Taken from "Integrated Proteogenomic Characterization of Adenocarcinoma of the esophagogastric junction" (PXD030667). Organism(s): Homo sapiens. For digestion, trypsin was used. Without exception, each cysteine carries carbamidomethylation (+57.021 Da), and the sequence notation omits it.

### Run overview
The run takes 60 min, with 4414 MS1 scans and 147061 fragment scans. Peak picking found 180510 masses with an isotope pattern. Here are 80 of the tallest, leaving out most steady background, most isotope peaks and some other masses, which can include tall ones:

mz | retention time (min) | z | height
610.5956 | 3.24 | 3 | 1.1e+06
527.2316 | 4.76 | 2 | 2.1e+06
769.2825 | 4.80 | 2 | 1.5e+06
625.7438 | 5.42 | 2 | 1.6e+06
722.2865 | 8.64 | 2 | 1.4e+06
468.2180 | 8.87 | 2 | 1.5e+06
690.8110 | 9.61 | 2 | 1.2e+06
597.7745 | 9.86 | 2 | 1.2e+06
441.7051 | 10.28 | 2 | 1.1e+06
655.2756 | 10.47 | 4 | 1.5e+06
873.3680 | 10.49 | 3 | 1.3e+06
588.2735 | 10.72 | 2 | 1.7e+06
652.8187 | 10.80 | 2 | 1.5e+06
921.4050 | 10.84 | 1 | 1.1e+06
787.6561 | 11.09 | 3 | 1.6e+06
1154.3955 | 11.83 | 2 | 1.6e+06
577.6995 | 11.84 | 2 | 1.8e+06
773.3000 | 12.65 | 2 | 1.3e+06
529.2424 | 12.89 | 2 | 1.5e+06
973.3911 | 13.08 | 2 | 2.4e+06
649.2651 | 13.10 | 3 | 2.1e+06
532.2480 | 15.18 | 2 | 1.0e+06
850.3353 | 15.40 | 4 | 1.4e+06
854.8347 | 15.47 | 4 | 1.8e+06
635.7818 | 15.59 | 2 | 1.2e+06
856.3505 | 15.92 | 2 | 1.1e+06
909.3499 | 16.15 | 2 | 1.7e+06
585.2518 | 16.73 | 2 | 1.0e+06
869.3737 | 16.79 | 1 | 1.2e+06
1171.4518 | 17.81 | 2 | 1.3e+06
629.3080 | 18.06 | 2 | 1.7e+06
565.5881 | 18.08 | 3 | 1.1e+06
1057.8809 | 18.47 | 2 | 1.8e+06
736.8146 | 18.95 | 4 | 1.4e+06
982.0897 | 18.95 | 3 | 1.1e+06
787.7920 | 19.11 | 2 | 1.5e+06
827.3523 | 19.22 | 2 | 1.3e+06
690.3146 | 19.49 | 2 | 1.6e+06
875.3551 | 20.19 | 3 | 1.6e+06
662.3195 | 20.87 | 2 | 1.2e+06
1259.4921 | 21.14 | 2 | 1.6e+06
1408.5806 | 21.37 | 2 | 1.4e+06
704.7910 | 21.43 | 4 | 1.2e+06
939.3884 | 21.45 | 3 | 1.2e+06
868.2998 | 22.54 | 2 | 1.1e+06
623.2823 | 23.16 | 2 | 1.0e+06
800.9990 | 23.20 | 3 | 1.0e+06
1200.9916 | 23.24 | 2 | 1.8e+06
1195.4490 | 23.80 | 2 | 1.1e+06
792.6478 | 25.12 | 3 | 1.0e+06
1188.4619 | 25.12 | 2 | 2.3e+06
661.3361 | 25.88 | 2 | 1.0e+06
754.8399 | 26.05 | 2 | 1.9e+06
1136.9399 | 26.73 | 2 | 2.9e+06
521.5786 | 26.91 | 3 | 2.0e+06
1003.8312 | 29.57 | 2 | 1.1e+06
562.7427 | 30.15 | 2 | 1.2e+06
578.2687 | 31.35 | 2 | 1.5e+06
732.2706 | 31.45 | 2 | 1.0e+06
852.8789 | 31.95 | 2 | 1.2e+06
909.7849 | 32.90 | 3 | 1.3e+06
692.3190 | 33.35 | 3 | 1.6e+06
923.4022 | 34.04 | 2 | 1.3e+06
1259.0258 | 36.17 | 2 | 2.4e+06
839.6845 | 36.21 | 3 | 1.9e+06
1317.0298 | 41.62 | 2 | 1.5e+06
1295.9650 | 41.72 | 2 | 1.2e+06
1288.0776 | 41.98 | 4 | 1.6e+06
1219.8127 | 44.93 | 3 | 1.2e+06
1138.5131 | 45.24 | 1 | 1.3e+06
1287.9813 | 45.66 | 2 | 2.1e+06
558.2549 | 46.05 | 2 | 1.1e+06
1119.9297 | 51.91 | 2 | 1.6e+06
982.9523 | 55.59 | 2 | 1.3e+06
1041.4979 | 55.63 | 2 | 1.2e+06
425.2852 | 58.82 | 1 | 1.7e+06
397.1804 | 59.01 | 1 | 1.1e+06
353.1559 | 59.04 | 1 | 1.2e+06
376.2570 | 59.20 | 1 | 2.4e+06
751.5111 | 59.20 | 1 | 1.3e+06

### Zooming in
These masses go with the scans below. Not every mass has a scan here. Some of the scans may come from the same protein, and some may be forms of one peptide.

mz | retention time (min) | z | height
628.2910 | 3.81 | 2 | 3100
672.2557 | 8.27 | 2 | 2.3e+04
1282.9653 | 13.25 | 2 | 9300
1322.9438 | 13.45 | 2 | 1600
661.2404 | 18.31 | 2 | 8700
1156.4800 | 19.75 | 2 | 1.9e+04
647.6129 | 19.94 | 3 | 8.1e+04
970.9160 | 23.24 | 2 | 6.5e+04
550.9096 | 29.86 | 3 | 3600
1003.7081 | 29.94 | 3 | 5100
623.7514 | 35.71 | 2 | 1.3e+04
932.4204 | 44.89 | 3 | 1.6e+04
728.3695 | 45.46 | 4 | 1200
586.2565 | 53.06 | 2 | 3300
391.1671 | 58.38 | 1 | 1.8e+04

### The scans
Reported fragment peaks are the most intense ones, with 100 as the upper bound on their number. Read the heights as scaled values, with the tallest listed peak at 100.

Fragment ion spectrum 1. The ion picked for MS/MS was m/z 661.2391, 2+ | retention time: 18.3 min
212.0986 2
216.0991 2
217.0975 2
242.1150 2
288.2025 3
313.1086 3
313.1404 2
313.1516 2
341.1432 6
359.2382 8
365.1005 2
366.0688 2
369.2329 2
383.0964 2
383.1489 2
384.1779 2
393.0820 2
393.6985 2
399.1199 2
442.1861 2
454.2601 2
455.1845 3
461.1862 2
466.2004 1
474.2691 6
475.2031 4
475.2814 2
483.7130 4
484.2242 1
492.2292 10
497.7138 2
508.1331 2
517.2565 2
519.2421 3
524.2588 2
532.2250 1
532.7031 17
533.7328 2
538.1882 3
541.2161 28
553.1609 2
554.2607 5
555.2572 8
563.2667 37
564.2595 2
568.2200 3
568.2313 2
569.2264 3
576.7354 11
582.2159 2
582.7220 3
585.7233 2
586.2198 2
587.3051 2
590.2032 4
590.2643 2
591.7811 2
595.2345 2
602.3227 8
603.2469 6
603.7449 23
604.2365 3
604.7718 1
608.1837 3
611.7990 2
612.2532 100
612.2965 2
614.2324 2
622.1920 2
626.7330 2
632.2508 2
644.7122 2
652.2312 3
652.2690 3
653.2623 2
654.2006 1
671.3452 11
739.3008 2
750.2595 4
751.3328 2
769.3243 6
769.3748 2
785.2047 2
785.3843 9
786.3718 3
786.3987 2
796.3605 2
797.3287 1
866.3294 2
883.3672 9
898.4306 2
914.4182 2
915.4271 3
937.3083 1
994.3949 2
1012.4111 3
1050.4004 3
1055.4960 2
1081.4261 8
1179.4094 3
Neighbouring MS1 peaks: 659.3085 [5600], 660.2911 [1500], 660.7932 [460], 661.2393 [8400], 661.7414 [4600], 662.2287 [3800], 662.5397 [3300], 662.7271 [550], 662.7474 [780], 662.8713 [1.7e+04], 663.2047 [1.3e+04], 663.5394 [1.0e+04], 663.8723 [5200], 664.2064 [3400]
Interpretation: AAS(ph)ENS(ph)QDALR
How sure: 0.99
Assignments:
m/z 612.2532: p-H3PO4(2+)
m/z 541.2161: y9-H3PO4(2+)
m/z 576.7354: y10-H3PO4(2+)
m/z 671.3452: y6-H3PO4
m/z 785.3843: y7-H3PO4
m/z 883.3672: y7
m/z 602.3227: y5
m/z 1081.4261: y9-H3PO4
m/z 359.2382: y3
m/z 341.1432: b4-H3PO4
m/z 769.3243: y6
m/z 474.2691: y4
m/z 590.2032: y9(2+)
m/z 750.2595: b7-H3PO4
m/z 652.2312: p-H2O(2+)
m/z 455.1845: b5-H3PO4
m/z 288.2025: y2
m/z 1012.4111: y8
m/z 1179.4094: y9
m/z 994.3949: y8-H2O
m/z 866.3294: y7-NH3
m/z 914.4182: y8-H3PO4
m/z 553.1609: b5
m/z 622.1920: b6-H3PO4
m/z 442.1861: y7(2+)

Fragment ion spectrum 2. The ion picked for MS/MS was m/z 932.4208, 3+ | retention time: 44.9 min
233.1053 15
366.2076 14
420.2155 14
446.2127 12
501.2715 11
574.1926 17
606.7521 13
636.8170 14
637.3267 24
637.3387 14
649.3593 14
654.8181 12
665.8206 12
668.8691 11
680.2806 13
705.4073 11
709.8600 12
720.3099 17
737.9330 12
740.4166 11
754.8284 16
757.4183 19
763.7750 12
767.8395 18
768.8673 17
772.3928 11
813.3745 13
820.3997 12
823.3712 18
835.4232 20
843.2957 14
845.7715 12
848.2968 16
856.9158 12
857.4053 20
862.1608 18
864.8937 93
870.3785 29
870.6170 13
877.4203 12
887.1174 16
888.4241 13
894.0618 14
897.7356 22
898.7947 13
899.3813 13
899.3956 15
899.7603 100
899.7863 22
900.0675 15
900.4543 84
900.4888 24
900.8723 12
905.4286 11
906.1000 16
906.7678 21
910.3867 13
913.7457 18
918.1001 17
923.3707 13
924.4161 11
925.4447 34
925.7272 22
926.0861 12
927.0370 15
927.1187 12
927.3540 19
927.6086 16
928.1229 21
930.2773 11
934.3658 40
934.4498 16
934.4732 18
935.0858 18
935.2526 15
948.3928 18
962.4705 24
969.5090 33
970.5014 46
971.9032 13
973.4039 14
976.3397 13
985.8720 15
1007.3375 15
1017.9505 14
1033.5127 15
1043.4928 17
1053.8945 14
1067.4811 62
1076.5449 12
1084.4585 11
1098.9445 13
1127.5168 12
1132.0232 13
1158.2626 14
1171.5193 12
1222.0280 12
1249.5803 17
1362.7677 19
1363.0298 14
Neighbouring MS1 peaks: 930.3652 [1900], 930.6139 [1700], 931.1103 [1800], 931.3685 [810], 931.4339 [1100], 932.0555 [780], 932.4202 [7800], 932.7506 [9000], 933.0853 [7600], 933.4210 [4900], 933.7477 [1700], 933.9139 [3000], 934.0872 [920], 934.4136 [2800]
Interpretation: ISESVLRDS(ph)PPPHEDYEDEVFVR
How sure: 0.70
Lower-ranked matches: IS(ph)ESVLRDSPPPHEDYEDEVFVR [0.10]; ISES(ph)VLRDSPPPHEDYEDEVFVR [0.10]
Assignments (first sequence):
m/z 899.7603: p-H3PO4(3+)
m/z 864.8937: y14(2+)
m/z 1067.4811: b9
m/z 969.5090: b9-H3PO4
m/z 870.3785: b15(2+)
m/z 767.8395: y12(2+)
m/z 948.3928: y15(2+)
m/z 899.3956: y15-H3PO4(2+)
m/z 649.3593: y5
m/z 1171.5193: y9

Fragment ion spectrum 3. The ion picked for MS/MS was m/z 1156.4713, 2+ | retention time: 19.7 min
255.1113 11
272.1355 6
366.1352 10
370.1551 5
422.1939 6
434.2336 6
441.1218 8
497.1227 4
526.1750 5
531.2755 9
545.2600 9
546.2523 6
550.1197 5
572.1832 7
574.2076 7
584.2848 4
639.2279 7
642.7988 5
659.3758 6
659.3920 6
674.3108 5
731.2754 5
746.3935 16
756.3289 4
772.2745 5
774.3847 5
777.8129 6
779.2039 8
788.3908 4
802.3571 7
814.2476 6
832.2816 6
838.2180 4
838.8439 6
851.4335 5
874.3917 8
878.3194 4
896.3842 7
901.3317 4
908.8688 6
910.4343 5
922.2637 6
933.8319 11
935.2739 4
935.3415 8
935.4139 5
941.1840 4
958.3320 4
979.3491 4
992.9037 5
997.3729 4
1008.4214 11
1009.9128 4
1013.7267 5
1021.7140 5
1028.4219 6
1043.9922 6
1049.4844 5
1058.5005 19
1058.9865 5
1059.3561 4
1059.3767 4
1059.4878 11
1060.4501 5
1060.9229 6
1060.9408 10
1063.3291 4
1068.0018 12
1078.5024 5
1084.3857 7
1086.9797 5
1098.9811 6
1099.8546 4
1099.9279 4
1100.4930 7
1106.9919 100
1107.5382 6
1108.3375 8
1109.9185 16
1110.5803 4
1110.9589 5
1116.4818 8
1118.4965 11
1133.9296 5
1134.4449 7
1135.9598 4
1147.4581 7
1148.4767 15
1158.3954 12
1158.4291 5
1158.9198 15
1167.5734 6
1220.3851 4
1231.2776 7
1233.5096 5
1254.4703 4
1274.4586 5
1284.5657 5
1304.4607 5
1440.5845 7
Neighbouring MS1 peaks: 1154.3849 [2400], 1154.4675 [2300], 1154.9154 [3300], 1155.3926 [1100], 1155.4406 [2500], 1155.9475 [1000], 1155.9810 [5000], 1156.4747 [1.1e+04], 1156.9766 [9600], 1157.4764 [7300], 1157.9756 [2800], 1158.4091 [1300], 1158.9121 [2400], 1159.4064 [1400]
Interpretation: RDSS(ph)ESQLASTES(ph)DKPTTGR
How sure: 0.10
Lower-ranked matches: RDS(ph)SESQLASTES(ph)DKPTTGR [0.10]; RDSSES(ph)QLASTES(ph)DKPTTGR [0.10]; RDSS(ph)ESQLAS(ph)TESDKPTTGR [0.10]
Assignments (first sequence):
m/z 255.1113: b2-NH3
m/z 1147.4581: p-H2O(2+)
m/z 1440.5845: b13-H3PO4
m/z 659.3758: y6
m/z 434.2336: y4
m/z 272.1355: b2
m/z 1060.9229: b19-NH3(2+)
m/z 526.1750: b4

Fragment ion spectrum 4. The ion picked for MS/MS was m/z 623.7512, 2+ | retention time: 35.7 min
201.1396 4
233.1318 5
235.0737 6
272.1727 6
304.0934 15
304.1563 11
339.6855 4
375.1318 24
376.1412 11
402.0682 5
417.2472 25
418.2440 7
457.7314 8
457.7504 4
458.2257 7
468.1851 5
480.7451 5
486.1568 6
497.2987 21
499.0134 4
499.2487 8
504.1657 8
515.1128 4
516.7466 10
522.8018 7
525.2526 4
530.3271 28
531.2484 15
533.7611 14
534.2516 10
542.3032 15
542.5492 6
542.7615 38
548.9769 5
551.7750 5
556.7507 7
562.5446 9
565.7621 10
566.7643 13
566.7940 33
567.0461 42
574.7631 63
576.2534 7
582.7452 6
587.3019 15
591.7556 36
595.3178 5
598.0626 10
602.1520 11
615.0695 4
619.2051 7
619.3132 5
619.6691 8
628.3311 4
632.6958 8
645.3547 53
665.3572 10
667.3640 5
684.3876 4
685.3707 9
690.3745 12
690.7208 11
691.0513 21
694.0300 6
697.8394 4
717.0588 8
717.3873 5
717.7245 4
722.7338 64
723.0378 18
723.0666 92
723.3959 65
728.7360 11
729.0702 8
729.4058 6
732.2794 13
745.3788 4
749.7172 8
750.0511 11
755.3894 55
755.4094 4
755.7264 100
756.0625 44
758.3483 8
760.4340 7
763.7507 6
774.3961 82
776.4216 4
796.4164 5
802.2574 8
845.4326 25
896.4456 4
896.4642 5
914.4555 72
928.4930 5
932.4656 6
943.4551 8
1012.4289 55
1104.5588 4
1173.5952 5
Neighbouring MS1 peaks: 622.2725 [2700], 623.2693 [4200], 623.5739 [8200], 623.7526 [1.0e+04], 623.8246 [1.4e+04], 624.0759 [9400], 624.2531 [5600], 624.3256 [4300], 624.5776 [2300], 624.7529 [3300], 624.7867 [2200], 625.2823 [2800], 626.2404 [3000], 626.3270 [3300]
Interpretation: SM(ox)S(ph)AEDLLER
How sure: 0.99
Assignments:
m/z 774.3961: y6
m/z 914.4555: y8-H3PO4
m/z 574.7631: p-H3PO4(2+)
m/z 1012.4289: y8
m/z 645.3547: y5
m/z 591.7556: p-CH4SO(2+)
m/z 530.3271: y4
m/z 417.2472: y3
m/z 845.4326: y7
m/z 375.1318: b4-H3PO4
m/z 531.2484: y9-H3PO4(2+)
m/z 304.0934: b3-H3PO4
m/z 732.2794: b7-H3PO4
m/z 602.1520: b5
m/z 304.1563: y2
m/z 457.7314: y8-H3PO4(2+)
m/z 619.2051: b6-H3PO4
m/z 235.0737: b2
m/z 402.0682: b3
m/z 628.3311: y5-NH3

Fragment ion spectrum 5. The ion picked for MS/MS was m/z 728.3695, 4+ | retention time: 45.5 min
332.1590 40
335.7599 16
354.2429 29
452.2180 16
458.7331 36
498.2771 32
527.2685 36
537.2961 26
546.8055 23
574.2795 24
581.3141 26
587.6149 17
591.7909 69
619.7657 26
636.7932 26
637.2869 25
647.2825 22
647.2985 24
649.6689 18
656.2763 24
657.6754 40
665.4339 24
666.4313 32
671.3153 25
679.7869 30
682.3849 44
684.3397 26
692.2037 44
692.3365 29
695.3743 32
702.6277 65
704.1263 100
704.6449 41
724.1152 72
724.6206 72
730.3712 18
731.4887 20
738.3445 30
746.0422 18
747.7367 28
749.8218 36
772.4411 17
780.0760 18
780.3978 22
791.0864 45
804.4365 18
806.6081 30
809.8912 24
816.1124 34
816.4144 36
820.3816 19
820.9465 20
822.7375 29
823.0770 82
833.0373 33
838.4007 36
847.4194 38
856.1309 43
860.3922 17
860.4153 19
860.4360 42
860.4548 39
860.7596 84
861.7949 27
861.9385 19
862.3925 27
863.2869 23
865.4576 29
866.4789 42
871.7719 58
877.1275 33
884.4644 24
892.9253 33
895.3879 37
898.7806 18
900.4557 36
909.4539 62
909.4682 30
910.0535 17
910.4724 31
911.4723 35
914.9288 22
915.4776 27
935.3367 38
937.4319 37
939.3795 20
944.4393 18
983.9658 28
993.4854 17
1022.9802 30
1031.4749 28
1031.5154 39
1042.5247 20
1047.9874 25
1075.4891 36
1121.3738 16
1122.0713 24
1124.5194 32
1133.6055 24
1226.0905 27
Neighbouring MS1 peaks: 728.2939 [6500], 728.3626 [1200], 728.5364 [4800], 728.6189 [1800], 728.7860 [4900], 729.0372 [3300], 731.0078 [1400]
Interpretation: SPFIEEQLHTVLEKS(ph)PENSPPVKPK
How sure: 0.85
Assignments:
m/z 823.0770: y21(3+) isotope
m/z 724.1152: p-NH3(4+)
m/z 591.7909: b10(2+)
m/z 866.4789: y16-H3PO4(2+)
m/z 860.4360: y22(3+)
m/z 332.1590: b3
m/z 498.2771: y9(2+)
m/z 1022.9802: b17(2+)
m/z 909.4682: y23(3+)
m/z 822.7375: y21(3+)
m/z 915.4776: y16(2+)
m/z 581.3141: y11-H3PO4(2+)
m/z 574.2795: b5
m/z 665.4339: y6
m/z 546.8055: y10(2+)

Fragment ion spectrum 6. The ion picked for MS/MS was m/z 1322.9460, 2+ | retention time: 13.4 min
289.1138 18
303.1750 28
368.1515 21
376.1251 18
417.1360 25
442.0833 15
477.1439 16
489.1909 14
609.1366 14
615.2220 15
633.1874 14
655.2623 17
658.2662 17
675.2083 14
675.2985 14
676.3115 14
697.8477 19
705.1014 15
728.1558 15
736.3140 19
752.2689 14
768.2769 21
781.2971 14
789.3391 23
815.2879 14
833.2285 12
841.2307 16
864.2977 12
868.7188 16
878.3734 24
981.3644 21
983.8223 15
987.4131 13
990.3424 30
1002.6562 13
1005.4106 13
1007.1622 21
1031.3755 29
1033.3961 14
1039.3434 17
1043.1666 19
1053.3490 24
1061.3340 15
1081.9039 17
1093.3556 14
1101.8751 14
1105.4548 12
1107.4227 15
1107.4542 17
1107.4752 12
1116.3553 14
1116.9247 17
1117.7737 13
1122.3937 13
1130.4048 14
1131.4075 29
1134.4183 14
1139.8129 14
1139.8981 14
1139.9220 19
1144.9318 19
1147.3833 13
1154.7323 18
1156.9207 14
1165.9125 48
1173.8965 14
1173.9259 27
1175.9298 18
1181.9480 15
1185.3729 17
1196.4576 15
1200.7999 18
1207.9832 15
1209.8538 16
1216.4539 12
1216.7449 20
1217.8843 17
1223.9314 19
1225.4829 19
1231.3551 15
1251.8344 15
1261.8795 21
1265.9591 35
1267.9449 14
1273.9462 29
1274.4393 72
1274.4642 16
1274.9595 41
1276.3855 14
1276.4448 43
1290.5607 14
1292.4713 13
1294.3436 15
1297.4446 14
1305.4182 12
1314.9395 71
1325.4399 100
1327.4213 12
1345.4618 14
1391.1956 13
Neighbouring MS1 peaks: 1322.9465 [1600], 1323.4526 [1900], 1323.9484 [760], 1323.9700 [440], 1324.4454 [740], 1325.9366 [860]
Interpretation: EASPSNSCQDS(ph)TDT(ph)ESNNEEQR
How sure: 0.10
Lower-ranked matches: EASPSNSCQDS(ph)T(ph)DTESNNEEQR [0.10]; EASPSNSCQDS(ph)TDTES(ph)NNEEQR [0.10]; EASPSNSCQDSTDT(ph)ES(ph)NNEEQR [0.10]
Assignments (first sequence):
m/z 1274.4393: p-H3PO4(2+) isotope
m/z 1273.9462: p-H3PO4(2+)
m/z 303.1750: y2
m/z 1173.9259: y20-H3PO4(2+)
m/z 789.3391: y6
m/z 655.2623: b7-H2O
m/z 658.2662: y5-NH3
m/z 675.2985: y5
m/z 815.2879: b8-H2O
m/z 1130.4048: y19-H3PO4(2+)
m/z 987.4131: y8-H2O
m/z 1005.4106: y8
m/z 1327.4213: b12-NH3

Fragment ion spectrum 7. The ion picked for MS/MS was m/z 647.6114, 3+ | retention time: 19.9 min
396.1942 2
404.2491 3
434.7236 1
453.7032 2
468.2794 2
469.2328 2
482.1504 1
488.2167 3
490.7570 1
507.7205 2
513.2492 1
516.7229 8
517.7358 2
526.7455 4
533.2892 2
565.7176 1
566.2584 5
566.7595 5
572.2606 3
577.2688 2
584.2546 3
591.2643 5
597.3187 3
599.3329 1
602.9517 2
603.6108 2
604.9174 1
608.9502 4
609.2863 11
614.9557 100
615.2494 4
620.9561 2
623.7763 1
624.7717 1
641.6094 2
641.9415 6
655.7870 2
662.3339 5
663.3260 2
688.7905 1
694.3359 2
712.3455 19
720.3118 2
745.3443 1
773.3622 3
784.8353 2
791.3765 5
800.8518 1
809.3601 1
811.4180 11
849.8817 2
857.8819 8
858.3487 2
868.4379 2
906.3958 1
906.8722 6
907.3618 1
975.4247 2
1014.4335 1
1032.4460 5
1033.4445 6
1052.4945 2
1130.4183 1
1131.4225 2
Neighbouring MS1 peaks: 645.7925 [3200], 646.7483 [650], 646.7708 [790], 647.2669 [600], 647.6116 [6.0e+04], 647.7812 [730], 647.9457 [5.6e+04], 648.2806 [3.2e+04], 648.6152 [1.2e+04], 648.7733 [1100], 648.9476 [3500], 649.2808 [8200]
Interpretation: VHFCS(ph)VPENEEDASLK
How sure: 0.90
Assignments:
m/z 614.9557: p-H3PO4(3+)
m/z 641.9415: p-NH3(3+)
m/z 662.3339: y6
m/z 566.7595: y10(2+) isotope
m/z 591.2643: b10-H3PO4(2+)
m/z 566.2584: y10(2+)
m/z 791.3765: y7
m/z 773.3622: y7-H2O
m/z 533.2892: y5
m/z 517.7358: y9(2+)
m/z 641.6094: p-H2O(3+)
m/z 655.7870: b11-H3PO4(2+)
m/z 396.1942: y7(2+)
m/z 907.3618: b7

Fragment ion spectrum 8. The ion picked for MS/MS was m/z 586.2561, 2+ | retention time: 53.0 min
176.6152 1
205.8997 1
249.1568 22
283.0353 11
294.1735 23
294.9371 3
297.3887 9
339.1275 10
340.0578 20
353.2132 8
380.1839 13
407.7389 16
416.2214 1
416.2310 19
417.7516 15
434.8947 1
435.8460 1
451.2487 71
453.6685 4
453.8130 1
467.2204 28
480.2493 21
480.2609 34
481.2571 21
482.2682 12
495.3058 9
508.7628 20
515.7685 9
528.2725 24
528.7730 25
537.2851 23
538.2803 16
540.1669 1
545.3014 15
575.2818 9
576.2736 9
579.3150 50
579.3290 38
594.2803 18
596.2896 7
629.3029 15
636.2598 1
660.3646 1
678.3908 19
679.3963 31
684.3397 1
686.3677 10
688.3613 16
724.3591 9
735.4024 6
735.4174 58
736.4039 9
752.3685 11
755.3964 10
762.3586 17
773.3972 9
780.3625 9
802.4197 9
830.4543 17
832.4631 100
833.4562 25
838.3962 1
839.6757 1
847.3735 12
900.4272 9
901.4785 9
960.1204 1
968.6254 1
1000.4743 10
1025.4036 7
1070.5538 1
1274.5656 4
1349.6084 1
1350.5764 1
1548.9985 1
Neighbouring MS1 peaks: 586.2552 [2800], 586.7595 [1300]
Interpretation: GDS(ph)PGVVWFK
How sure: 0.99
Assignments:
m/z 832.4631: y7
m/z 451.2487: y8-H3PO4(2+)
m/z 735.4174: y6
m/z 579.3290: y4
m/z 480.2609: y3
m/z 537.2851: p-H3PO4(2+)
m/z 508.7628: y9-H3PO4(2+)
m/z 340.0578: b3
m/z 678.3908: y5
m/z 594.2803: b7-H3PO4
m/z 339.1275: b4-H3PO4
m/z 686.3677: int. PGVVWF
m/z 780.3625: b8-H3PO4
m/z 901.4785: y8-H3PO4
m/z 1025.4036: b9

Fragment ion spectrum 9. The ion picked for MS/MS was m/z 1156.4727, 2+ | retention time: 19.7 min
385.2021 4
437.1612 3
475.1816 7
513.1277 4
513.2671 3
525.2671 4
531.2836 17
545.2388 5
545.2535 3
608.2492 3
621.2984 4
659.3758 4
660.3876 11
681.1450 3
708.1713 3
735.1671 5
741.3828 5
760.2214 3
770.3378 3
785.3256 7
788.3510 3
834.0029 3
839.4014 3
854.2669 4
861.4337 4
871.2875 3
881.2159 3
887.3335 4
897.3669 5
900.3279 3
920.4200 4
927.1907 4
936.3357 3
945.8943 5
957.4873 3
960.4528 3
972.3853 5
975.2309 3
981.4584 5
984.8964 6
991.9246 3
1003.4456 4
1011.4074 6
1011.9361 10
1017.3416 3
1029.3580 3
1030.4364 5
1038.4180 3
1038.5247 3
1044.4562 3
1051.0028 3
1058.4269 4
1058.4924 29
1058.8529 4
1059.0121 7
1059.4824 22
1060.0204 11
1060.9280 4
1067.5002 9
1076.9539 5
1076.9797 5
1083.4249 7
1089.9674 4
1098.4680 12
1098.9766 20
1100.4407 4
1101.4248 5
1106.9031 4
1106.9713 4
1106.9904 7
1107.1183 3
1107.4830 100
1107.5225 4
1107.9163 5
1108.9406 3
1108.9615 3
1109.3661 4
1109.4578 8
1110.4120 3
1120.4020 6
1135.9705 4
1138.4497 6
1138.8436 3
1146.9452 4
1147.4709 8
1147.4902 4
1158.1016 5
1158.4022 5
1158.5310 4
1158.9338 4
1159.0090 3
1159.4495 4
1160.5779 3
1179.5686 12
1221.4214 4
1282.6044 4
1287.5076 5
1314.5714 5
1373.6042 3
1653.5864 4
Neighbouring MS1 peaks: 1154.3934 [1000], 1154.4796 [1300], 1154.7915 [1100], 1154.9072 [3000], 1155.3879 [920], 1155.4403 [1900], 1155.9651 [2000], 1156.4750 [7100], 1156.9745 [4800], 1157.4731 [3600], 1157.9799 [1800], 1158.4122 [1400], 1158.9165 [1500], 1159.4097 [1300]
Interpretation: RDS(ph)S(ph)ESQLASTESDKPTTGR
How sure: 0.20
Lower-ranked matches: RDSSES(ph)QLAS(ph)TESDKPTTGR [0.15]; RDSS(ph)ESQLAS(ph)TESDKPTTGR [0.15]; RDS(ph)SESQLAS(ph)TESDKPTTGR [0.15]
Assignments (first sequence):
m/z 1107.4830: p-H3PO4(2+)
m/z 531.2836: y5
m/z 735.1671: b5
m/z 861.4337: y8
m/z 659.3758: y6

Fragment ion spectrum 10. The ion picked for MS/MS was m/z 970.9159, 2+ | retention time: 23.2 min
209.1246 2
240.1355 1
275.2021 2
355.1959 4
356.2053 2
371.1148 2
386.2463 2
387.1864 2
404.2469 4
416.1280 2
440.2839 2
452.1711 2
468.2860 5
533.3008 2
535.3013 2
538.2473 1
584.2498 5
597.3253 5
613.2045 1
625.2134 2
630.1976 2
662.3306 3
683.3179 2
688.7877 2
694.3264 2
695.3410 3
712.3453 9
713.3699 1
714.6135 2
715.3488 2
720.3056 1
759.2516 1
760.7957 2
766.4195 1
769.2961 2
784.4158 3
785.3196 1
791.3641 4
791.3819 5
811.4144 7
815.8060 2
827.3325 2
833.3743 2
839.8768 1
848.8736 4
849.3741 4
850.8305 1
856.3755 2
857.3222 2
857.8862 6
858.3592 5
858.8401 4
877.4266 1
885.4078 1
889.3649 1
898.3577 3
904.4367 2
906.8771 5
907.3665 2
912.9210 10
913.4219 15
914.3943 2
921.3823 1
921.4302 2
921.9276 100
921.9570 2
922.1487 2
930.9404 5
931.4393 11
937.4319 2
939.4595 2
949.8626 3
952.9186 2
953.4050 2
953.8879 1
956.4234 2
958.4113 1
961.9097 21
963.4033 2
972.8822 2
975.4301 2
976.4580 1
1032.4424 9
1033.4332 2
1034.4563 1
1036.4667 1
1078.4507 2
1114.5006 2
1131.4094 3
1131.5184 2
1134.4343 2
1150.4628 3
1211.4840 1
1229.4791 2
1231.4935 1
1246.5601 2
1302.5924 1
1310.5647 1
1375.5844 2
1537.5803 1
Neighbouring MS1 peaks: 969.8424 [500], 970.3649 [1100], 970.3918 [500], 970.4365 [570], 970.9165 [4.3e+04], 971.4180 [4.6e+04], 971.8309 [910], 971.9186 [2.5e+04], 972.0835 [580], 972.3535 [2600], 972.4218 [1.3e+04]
The same neutral mass as scan 7, at another charge, but 3 min later. The peaks in common include that scan's b7, y5, y6 and y7.
Interpretation: VHFCS(ph)VPENEEDASLK
How sure: 0.90
Assignments:
m/z 921.9276: p-H3PO4(2+)
m/z 961.9097: p-H2O(2+)
m/z 791.3819: y7
m/z 849.3741: b15-H3PO4(2+) isotope
m/z 848.8736: b15-H3PO4(2+)
m/z 662.3306: y6
m/z 1131.5184: y10
m/z 533.3008: y5
m/z 387.1864: int. DASL
m/z 356.2053: a3
m/z 907.3665: b7
m/z 1114.5006: y10-NH3
m/z 1034.4563: y9
m/z 921.3823: y15(2+)
m/z 1310.5647: b11-H3PO4

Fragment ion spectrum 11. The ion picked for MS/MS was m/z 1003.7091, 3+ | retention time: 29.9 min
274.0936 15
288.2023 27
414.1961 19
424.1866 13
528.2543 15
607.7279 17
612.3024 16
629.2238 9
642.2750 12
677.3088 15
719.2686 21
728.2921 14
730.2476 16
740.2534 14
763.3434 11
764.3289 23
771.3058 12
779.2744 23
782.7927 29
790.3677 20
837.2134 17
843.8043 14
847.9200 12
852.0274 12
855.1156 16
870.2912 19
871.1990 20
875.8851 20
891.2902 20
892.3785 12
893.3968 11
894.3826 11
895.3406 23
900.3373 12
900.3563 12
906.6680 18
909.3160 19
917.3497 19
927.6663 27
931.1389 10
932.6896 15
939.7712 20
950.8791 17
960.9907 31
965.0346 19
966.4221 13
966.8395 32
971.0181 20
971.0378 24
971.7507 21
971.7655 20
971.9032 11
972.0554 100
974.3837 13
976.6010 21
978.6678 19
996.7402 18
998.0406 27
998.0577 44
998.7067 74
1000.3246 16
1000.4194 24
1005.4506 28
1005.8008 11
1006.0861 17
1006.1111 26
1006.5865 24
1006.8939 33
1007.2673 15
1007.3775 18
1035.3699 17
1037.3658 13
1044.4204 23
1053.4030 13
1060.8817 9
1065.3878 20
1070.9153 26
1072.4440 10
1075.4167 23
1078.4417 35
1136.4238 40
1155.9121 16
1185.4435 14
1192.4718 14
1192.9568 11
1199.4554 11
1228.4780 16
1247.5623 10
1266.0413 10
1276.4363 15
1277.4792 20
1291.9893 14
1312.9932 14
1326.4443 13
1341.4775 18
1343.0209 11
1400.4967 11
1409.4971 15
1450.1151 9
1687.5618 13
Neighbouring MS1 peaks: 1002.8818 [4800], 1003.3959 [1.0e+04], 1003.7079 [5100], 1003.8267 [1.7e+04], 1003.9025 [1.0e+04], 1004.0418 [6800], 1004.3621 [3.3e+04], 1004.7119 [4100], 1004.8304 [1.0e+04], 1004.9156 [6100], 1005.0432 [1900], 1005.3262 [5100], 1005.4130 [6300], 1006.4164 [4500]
Interpretation: VET(ph)QSDEEN(deam)GRACEMNGEECAEDLR
How sure: 0.85
Lower-ranked matches: VET(ph)QSDEENGRACEMN(deam)GEECAEDLR [0.05]
Assignments (first sequence):
m/z 1078.4417: y9
m/z 288.2023: y2
m/z 927.6663: y23(3+)
m/z 998.0406: p-NH3(3+)
m/z 1070.9153: y18(2+)
m/z 971.0378: p-H3PO4(3+)
m/z 779.2744: b13(2+)
m/z 917.3497: b16-H3PO4(2+)
m/z 909.3160: b15(2+)
m/z 1409.4971: b24-NH3(2+)
m/z 1192.4718: y10
m/z 740.2534: b6
m/z 1291.9893: y22-NH3(2+)
m/z 843.8043: b14(2+)
m/z 892.3785: y7
m/z 900.3563: b8-H3PO4
m/z 771.3058: b7-H3PO4
m/z 642.2750: b6-H3PO4
m/z 1192.9568: y20(2+)
m/z 763.3434: y6

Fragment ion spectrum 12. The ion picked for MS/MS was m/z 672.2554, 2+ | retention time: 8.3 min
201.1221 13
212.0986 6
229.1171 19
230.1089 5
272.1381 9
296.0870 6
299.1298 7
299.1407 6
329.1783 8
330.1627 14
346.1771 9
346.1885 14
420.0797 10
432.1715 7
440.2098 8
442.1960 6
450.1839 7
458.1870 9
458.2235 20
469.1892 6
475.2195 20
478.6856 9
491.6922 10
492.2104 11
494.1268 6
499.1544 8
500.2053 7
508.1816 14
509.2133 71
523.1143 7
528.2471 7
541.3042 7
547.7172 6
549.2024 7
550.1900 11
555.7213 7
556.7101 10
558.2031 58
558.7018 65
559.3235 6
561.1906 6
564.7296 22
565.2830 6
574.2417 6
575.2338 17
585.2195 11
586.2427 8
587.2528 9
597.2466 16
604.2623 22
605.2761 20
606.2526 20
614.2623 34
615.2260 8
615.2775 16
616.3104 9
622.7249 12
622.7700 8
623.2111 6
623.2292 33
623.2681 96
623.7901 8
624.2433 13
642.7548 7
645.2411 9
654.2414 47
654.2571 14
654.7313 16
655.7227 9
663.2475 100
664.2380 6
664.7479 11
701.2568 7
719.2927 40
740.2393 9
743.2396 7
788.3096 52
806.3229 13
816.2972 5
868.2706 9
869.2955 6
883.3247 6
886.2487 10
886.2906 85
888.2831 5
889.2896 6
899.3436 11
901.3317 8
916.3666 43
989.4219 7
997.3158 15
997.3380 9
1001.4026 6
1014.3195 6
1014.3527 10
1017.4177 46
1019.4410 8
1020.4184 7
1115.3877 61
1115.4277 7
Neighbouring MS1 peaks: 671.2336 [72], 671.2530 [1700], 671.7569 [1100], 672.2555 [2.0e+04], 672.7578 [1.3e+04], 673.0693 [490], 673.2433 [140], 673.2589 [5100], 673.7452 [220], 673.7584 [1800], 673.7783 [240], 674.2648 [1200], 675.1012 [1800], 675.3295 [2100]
Interpretation: VETQS(ph)DEENGR
How sure: 0.99
Assignments:
m/z 663.2475: p-H2O(2+)
m/z 623.2681: p-H3PO4(2+)
m/z 886.2906: y7
m/z 509.2133: y9-H3PO4(2+)
m/z 558.7018: y9(2+) isotope
m/z 1115.3877: y9
m/z 558.2031: y9(2+)
m/z 788.3096: y7-H3PO4
m/z 1017.4177: y9-H3PO4
m/z 916.3666: y8-H3PO4
m/z 719.2927: y6
m/z 604.2623: y5
m/z 475.2195: y4
m/z 458.2235: b4
m/z 229.1171: b2
m/z 997.3158: y8-NH3
m/z 330.1627: b3
m/z 346.1885: y3
m/z 201.1221: a2
m/z 622.7249: y10(2+)
m/z 1014.3527: y8
m/z 868.2706: y7-H2O
m/z 587.2528: y5-NH3
m/z 740.2393: b6
m/z 440.2098: b4-H2O
m/z 549.2024: y9-H2O(2+)
m/z 869.2955: b7

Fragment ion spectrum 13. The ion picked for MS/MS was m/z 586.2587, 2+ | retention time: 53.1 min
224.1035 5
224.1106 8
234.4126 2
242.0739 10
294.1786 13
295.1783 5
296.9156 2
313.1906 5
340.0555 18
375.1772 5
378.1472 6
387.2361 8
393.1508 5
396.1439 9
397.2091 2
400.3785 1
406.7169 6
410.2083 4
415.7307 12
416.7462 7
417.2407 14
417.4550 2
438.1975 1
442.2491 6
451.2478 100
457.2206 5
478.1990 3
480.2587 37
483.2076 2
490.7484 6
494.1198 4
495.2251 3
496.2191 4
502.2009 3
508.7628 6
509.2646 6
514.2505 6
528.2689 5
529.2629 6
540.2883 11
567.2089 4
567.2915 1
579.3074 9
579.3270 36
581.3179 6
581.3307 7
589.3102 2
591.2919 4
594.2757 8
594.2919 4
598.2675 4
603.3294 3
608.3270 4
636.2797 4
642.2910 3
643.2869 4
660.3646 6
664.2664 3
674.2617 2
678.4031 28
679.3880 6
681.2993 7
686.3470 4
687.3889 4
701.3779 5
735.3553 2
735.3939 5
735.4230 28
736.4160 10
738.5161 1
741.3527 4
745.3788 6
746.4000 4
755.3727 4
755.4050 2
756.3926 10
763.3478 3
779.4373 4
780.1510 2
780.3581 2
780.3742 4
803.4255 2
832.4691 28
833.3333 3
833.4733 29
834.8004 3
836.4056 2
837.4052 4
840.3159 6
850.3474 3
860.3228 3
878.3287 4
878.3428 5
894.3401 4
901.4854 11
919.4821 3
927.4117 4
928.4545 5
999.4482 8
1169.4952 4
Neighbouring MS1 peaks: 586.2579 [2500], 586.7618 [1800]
Same precursor as scan 8 and at about the same time. The peaks in common include scan 8's b3, y3, y4, y5, y6 and y7.
Interpretation: GDS(ph)PGVVWFK
How sure: 0.99
Assignments:
m/z 451.2478: y8-H3PO4(2+)
m/z 480.2587: y3
m/z 579.3270: y4
m/z 833.4733: y7 isotope
m/z 735.4230: y6
m/z 678.4031: y5
m/z 832.4691: y7
m/z 340.0555: b3
m/z 294.1786: y2
m/z 901.4854: y8-H3PO4
m/z 242.0739: b3-H3PO4
m/z 396.1439: b5-H3PO4
m/z 416.7462: y7(2+)
m/z 509.2646: y9-H3PO4(2+) isotope
m/z 508.7628: y9-H3PO4(2+)
m/z 878.3428: b8
m/z 494.1198: b5
m/z 594.2919: b7-H3PO4
m/z 780.3742: b8-H3PO4
m/z 850.3474: a8
m/z 860.3228: b8-H2O
m/z 495.2251: b6-H3PO4
m/z 674.2617: b7-H2O

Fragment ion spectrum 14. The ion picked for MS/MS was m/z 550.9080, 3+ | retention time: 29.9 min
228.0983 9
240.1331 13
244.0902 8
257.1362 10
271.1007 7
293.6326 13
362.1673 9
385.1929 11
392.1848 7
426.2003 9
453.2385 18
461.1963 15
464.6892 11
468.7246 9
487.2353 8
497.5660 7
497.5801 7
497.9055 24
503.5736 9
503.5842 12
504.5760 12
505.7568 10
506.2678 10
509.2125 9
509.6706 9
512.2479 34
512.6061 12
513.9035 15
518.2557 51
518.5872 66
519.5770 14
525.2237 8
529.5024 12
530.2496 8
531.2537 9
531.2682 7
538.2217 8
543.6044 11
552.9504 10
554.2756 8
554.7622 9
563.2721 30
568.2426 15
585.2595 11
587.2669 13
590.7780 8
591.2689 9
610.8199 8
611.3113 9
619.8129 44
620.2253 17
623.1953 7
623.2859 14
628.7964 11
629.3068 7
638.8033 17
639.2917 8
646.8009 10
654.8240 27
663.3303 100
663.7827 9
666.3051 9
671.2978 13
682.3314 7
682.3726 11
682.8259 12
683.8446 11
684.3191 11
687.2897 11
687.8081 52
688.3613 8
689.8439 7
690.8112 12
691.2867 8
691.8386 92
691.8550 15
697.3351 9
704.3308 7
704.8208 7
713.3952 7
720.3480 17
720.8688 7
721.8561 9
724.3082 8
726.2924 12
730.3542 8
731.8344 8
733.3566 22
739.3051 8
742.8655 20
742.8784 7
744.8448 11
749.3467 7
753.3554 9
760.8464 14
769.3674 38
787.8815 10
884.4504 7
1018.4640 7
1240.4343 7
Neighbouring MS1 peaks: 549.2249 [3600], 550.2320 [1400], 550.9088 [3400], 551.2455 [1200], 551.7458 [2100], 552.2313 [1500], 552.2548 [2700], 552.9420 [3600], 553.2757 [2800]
Interpretation: S(ph)TGSIDQLSHFHNK
How sure: 0.50
Lower-ranked matches: ST(ph)GSIDQLSHFHNK [0.45]
Assignments (first sequence):
m/z 663.3303: y11(2+)
m/z 691.8386: y12(2+)
m/z 518.5872: p-H3PO4(3+) isotope
m/z 518.2557: p-H3PO4(3+)
m/z 619.8129: y10(2+)
m/z 769.3674: y6
m/z 563.2721: y9(2+)
m/z 654.8240: y11-NH3(2+)
m/z 733.3566: y13-H2O(2+)
m/z 671.2978: b7-H3PO4
m/z 682.8259: y12-H2O(2+)
m/z 385.1929: y6(2+)
m/z 505.7568: y8(2+)
m/z 646.8009: b12-H3PO4(2+)
m/z 554.7622: y9-NH3(2+)
m/z 228.0983: b3-H3PO4
m/z 623.1953: b6-H2O
m/z 682.3314: y5

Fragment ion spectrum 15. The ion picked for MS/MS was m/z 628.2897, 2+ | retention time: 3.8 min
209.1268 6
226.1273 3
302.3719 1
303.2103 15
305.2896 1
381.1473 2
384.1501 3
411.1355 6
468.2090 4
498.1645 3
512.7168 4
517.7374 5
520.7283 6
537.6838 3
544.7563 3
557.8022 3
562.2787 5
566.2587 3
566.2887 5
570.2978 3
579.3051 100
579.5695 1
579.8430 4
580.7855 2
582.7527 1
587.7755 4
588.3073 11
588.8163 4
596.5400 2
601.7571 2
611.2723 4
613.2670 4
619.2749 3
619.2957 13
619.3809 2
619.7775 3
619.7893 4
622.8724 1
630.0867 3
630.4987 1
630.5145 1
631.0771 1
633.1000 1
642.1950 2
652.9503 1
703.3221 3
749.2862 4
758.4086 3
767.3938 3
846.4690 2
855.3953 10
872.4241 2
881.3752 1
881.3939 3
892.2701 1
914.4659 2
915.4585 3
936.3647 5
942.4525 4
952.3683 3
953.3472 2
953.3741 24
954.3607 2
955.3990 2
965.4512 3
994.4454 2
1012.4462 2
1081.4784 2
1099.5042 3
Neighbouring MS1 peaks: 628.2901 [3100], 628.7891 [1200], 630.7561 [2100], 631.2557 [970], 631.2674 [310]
Interpretation: SRS(ph)SPATADKR
How sure: 0.55
Lower-ranked matches: S(ph)RSSPATADKR [0.20]; SRSS(ph)PATADKR [0.20]
Assignments (first sequence):
m/z 579.3051: p-H3PO4(2+)
m/z 953.3741: b9
m/z 303.2103: y2
m/z 619.2957: p-H2O(2+)
m/z 855.3953: b9-H3PO4
m/z 411.1355: b3
m/z 749.2862: b7-H2O
m/z 226.1273: b2-H2O
m/z 498.1645: b4
m/z 384.1501: b7(2+)
m/z 619.7775: p-NH3(2+)
m/z 758.4086: y7
m/z 914.4659: y9-H3PO4
m/z 1012.4462: y9
m/z 1081.4784: b10
m/z 994.4454: y9-H2O

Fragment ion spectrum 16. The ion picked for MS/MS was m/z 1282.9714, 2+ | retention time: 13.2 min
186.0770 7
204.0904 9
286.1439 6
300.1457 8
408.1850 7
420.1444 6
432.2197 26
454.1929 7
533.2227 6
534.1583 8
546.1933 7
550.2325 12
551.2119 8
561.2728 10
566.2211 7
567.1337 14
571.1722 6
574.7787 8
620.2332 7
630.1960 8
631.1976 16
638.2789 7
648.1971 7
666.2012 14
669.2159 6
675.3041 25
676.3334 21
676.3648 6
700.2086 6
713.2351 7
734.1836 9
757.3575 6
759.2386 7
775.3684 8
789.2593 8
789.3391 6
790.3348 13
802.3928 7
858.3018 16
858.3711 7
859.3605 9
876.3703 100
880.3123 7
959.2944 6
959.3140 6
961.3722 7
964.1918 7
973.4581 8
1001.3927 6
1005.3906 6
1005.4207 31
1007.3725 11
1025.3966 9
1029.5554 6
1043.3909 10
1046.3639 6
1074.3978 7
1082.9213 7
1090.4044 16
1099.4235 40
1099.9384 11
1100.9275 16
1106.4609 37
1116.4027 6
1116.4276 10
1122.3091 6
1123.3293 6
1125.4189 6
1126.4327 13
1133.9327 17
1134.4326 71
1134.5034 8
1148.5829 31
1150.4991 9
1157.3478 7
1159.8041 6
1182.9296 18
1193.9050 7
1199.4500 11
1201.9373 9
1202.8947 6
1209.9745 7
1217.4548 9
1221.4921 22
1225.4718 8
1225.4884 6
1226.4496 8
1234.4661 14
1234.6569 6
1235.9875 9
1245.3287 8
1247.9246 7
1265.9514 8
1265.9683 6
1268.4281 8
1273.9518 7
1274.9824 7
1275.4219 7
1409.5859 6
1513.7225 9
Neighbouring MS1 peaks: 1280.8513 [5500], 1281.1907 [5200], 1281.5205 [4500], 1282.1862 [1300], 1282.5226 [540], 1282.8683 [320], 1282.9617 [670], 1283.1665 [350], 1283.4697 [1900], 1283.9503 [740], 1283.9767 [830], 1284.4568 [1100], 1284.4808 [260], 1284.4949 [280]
Interpretation: EAS(ph)PSNSCQDSTDTESNNEEQR
How sure: 0.90
Lower-ranked matches: EASPS(ph)NSCQDSTDTESNNEEQR [0.05]
Assignments (first sequence):
m/z 876.3703: y7
m/z 1099.4235: y19(2+)
m/z 1106.4609: y9
m/z 1005.4207: y8
m/z 432.2197: y3
m/z 675.3041: y5
m/z 1221.4921: y10
m/z 1182.9296: y20(2+)
m/z 1133.9327: y20-H3PO4(2+)
m/z 1090.4044: y19-H2O(2+)
m/z 666.2012: b6
m/z 1007.3725: y17(2+)
m/z 561.2728: y4
m/z 859.3605: y7-NH3
m/z 534.1583: b5-H2O
m/z 648.1971: b6-H2O
m/z 858.3711: y7-H2O
m/z 454.1929: b5-H3PO4
m/z 546.1933: int. PSNSC
m/z 1273.9518: p-H2O(2+)
m/z 1409.5859: y12
m/z 789.3391: y6

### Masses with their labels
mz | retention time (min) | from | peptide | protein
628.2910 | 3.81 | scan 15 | SRS(ph)SPATADKR (site uncertain) | SHROOM3
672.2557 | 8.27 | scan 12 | VETQS(ph)DEENGR | IKZF1
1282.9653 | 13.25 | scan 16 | EAS(ph)PSNSCQDSTDTESNNEEQR (site uncertain) | IKZF1
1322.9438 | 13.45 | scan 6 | EASPSNSCQDS(ph)TDT(ph)ESNNEEQR (only a guess) | IKZF1, if the peptide is right
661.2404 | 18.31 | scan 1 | AAS(ph)ENS(ph)QDALR | IKZF1
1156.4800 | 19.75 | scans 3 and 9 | RDS(ph)S(ph)ESQLASTESDKPTTGR (only a guess) | ARK2N, if the peptide is right
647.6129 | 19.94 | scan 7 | VHFCS(ph)VPENEEDASLK | SHROOM3
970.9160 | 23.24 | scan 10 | VHFCS(ph)VPENEEDASLK | SHROOM3
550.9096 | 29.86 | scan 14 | S(ph)TGSIDQLSHFHNK (site uncertain) | SHROOM3
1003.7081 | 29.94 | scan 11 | VET(ph)QSDEEN(deam)GRACEMNGEECAEDLR | IKZF1
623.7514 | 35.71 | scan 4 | SM(ox)S(ph)AEDLLER | SHROOM3
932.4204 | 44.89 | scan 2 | ISESVLRDS(ph)PPPHEDYEDEVFVR (site uncertain) | SHROOM3
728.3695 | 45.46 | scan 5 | SPFIEEQLHTVLEKS(ph)PENSPPVKPK | SHROOM3
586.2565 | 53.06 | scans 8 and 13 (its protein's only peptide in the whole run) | GDS(ph)PGVVWFK | CASP1 (rests on one peptide)
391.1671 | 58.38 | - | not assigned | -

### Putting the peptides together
- Scans 1, 11, 12 and 16: 4 peptides of DNA-binding protein Ikaros (IKZF1, Q13422). These scans cover residues 59-83, 387-408 and 440-450 of its 519 residues. Scan 6 may belong here too.
- Scans 2, 4, 5, 7, 10, 14 and 15: 6 peptides of Protein Shroom3 (SHROOM3, Q8TF72). These scans cover residues 242-255, 425-449, 557-572, 1219-1228, 1240-1250 and 1489-1511 of its 1996 residues.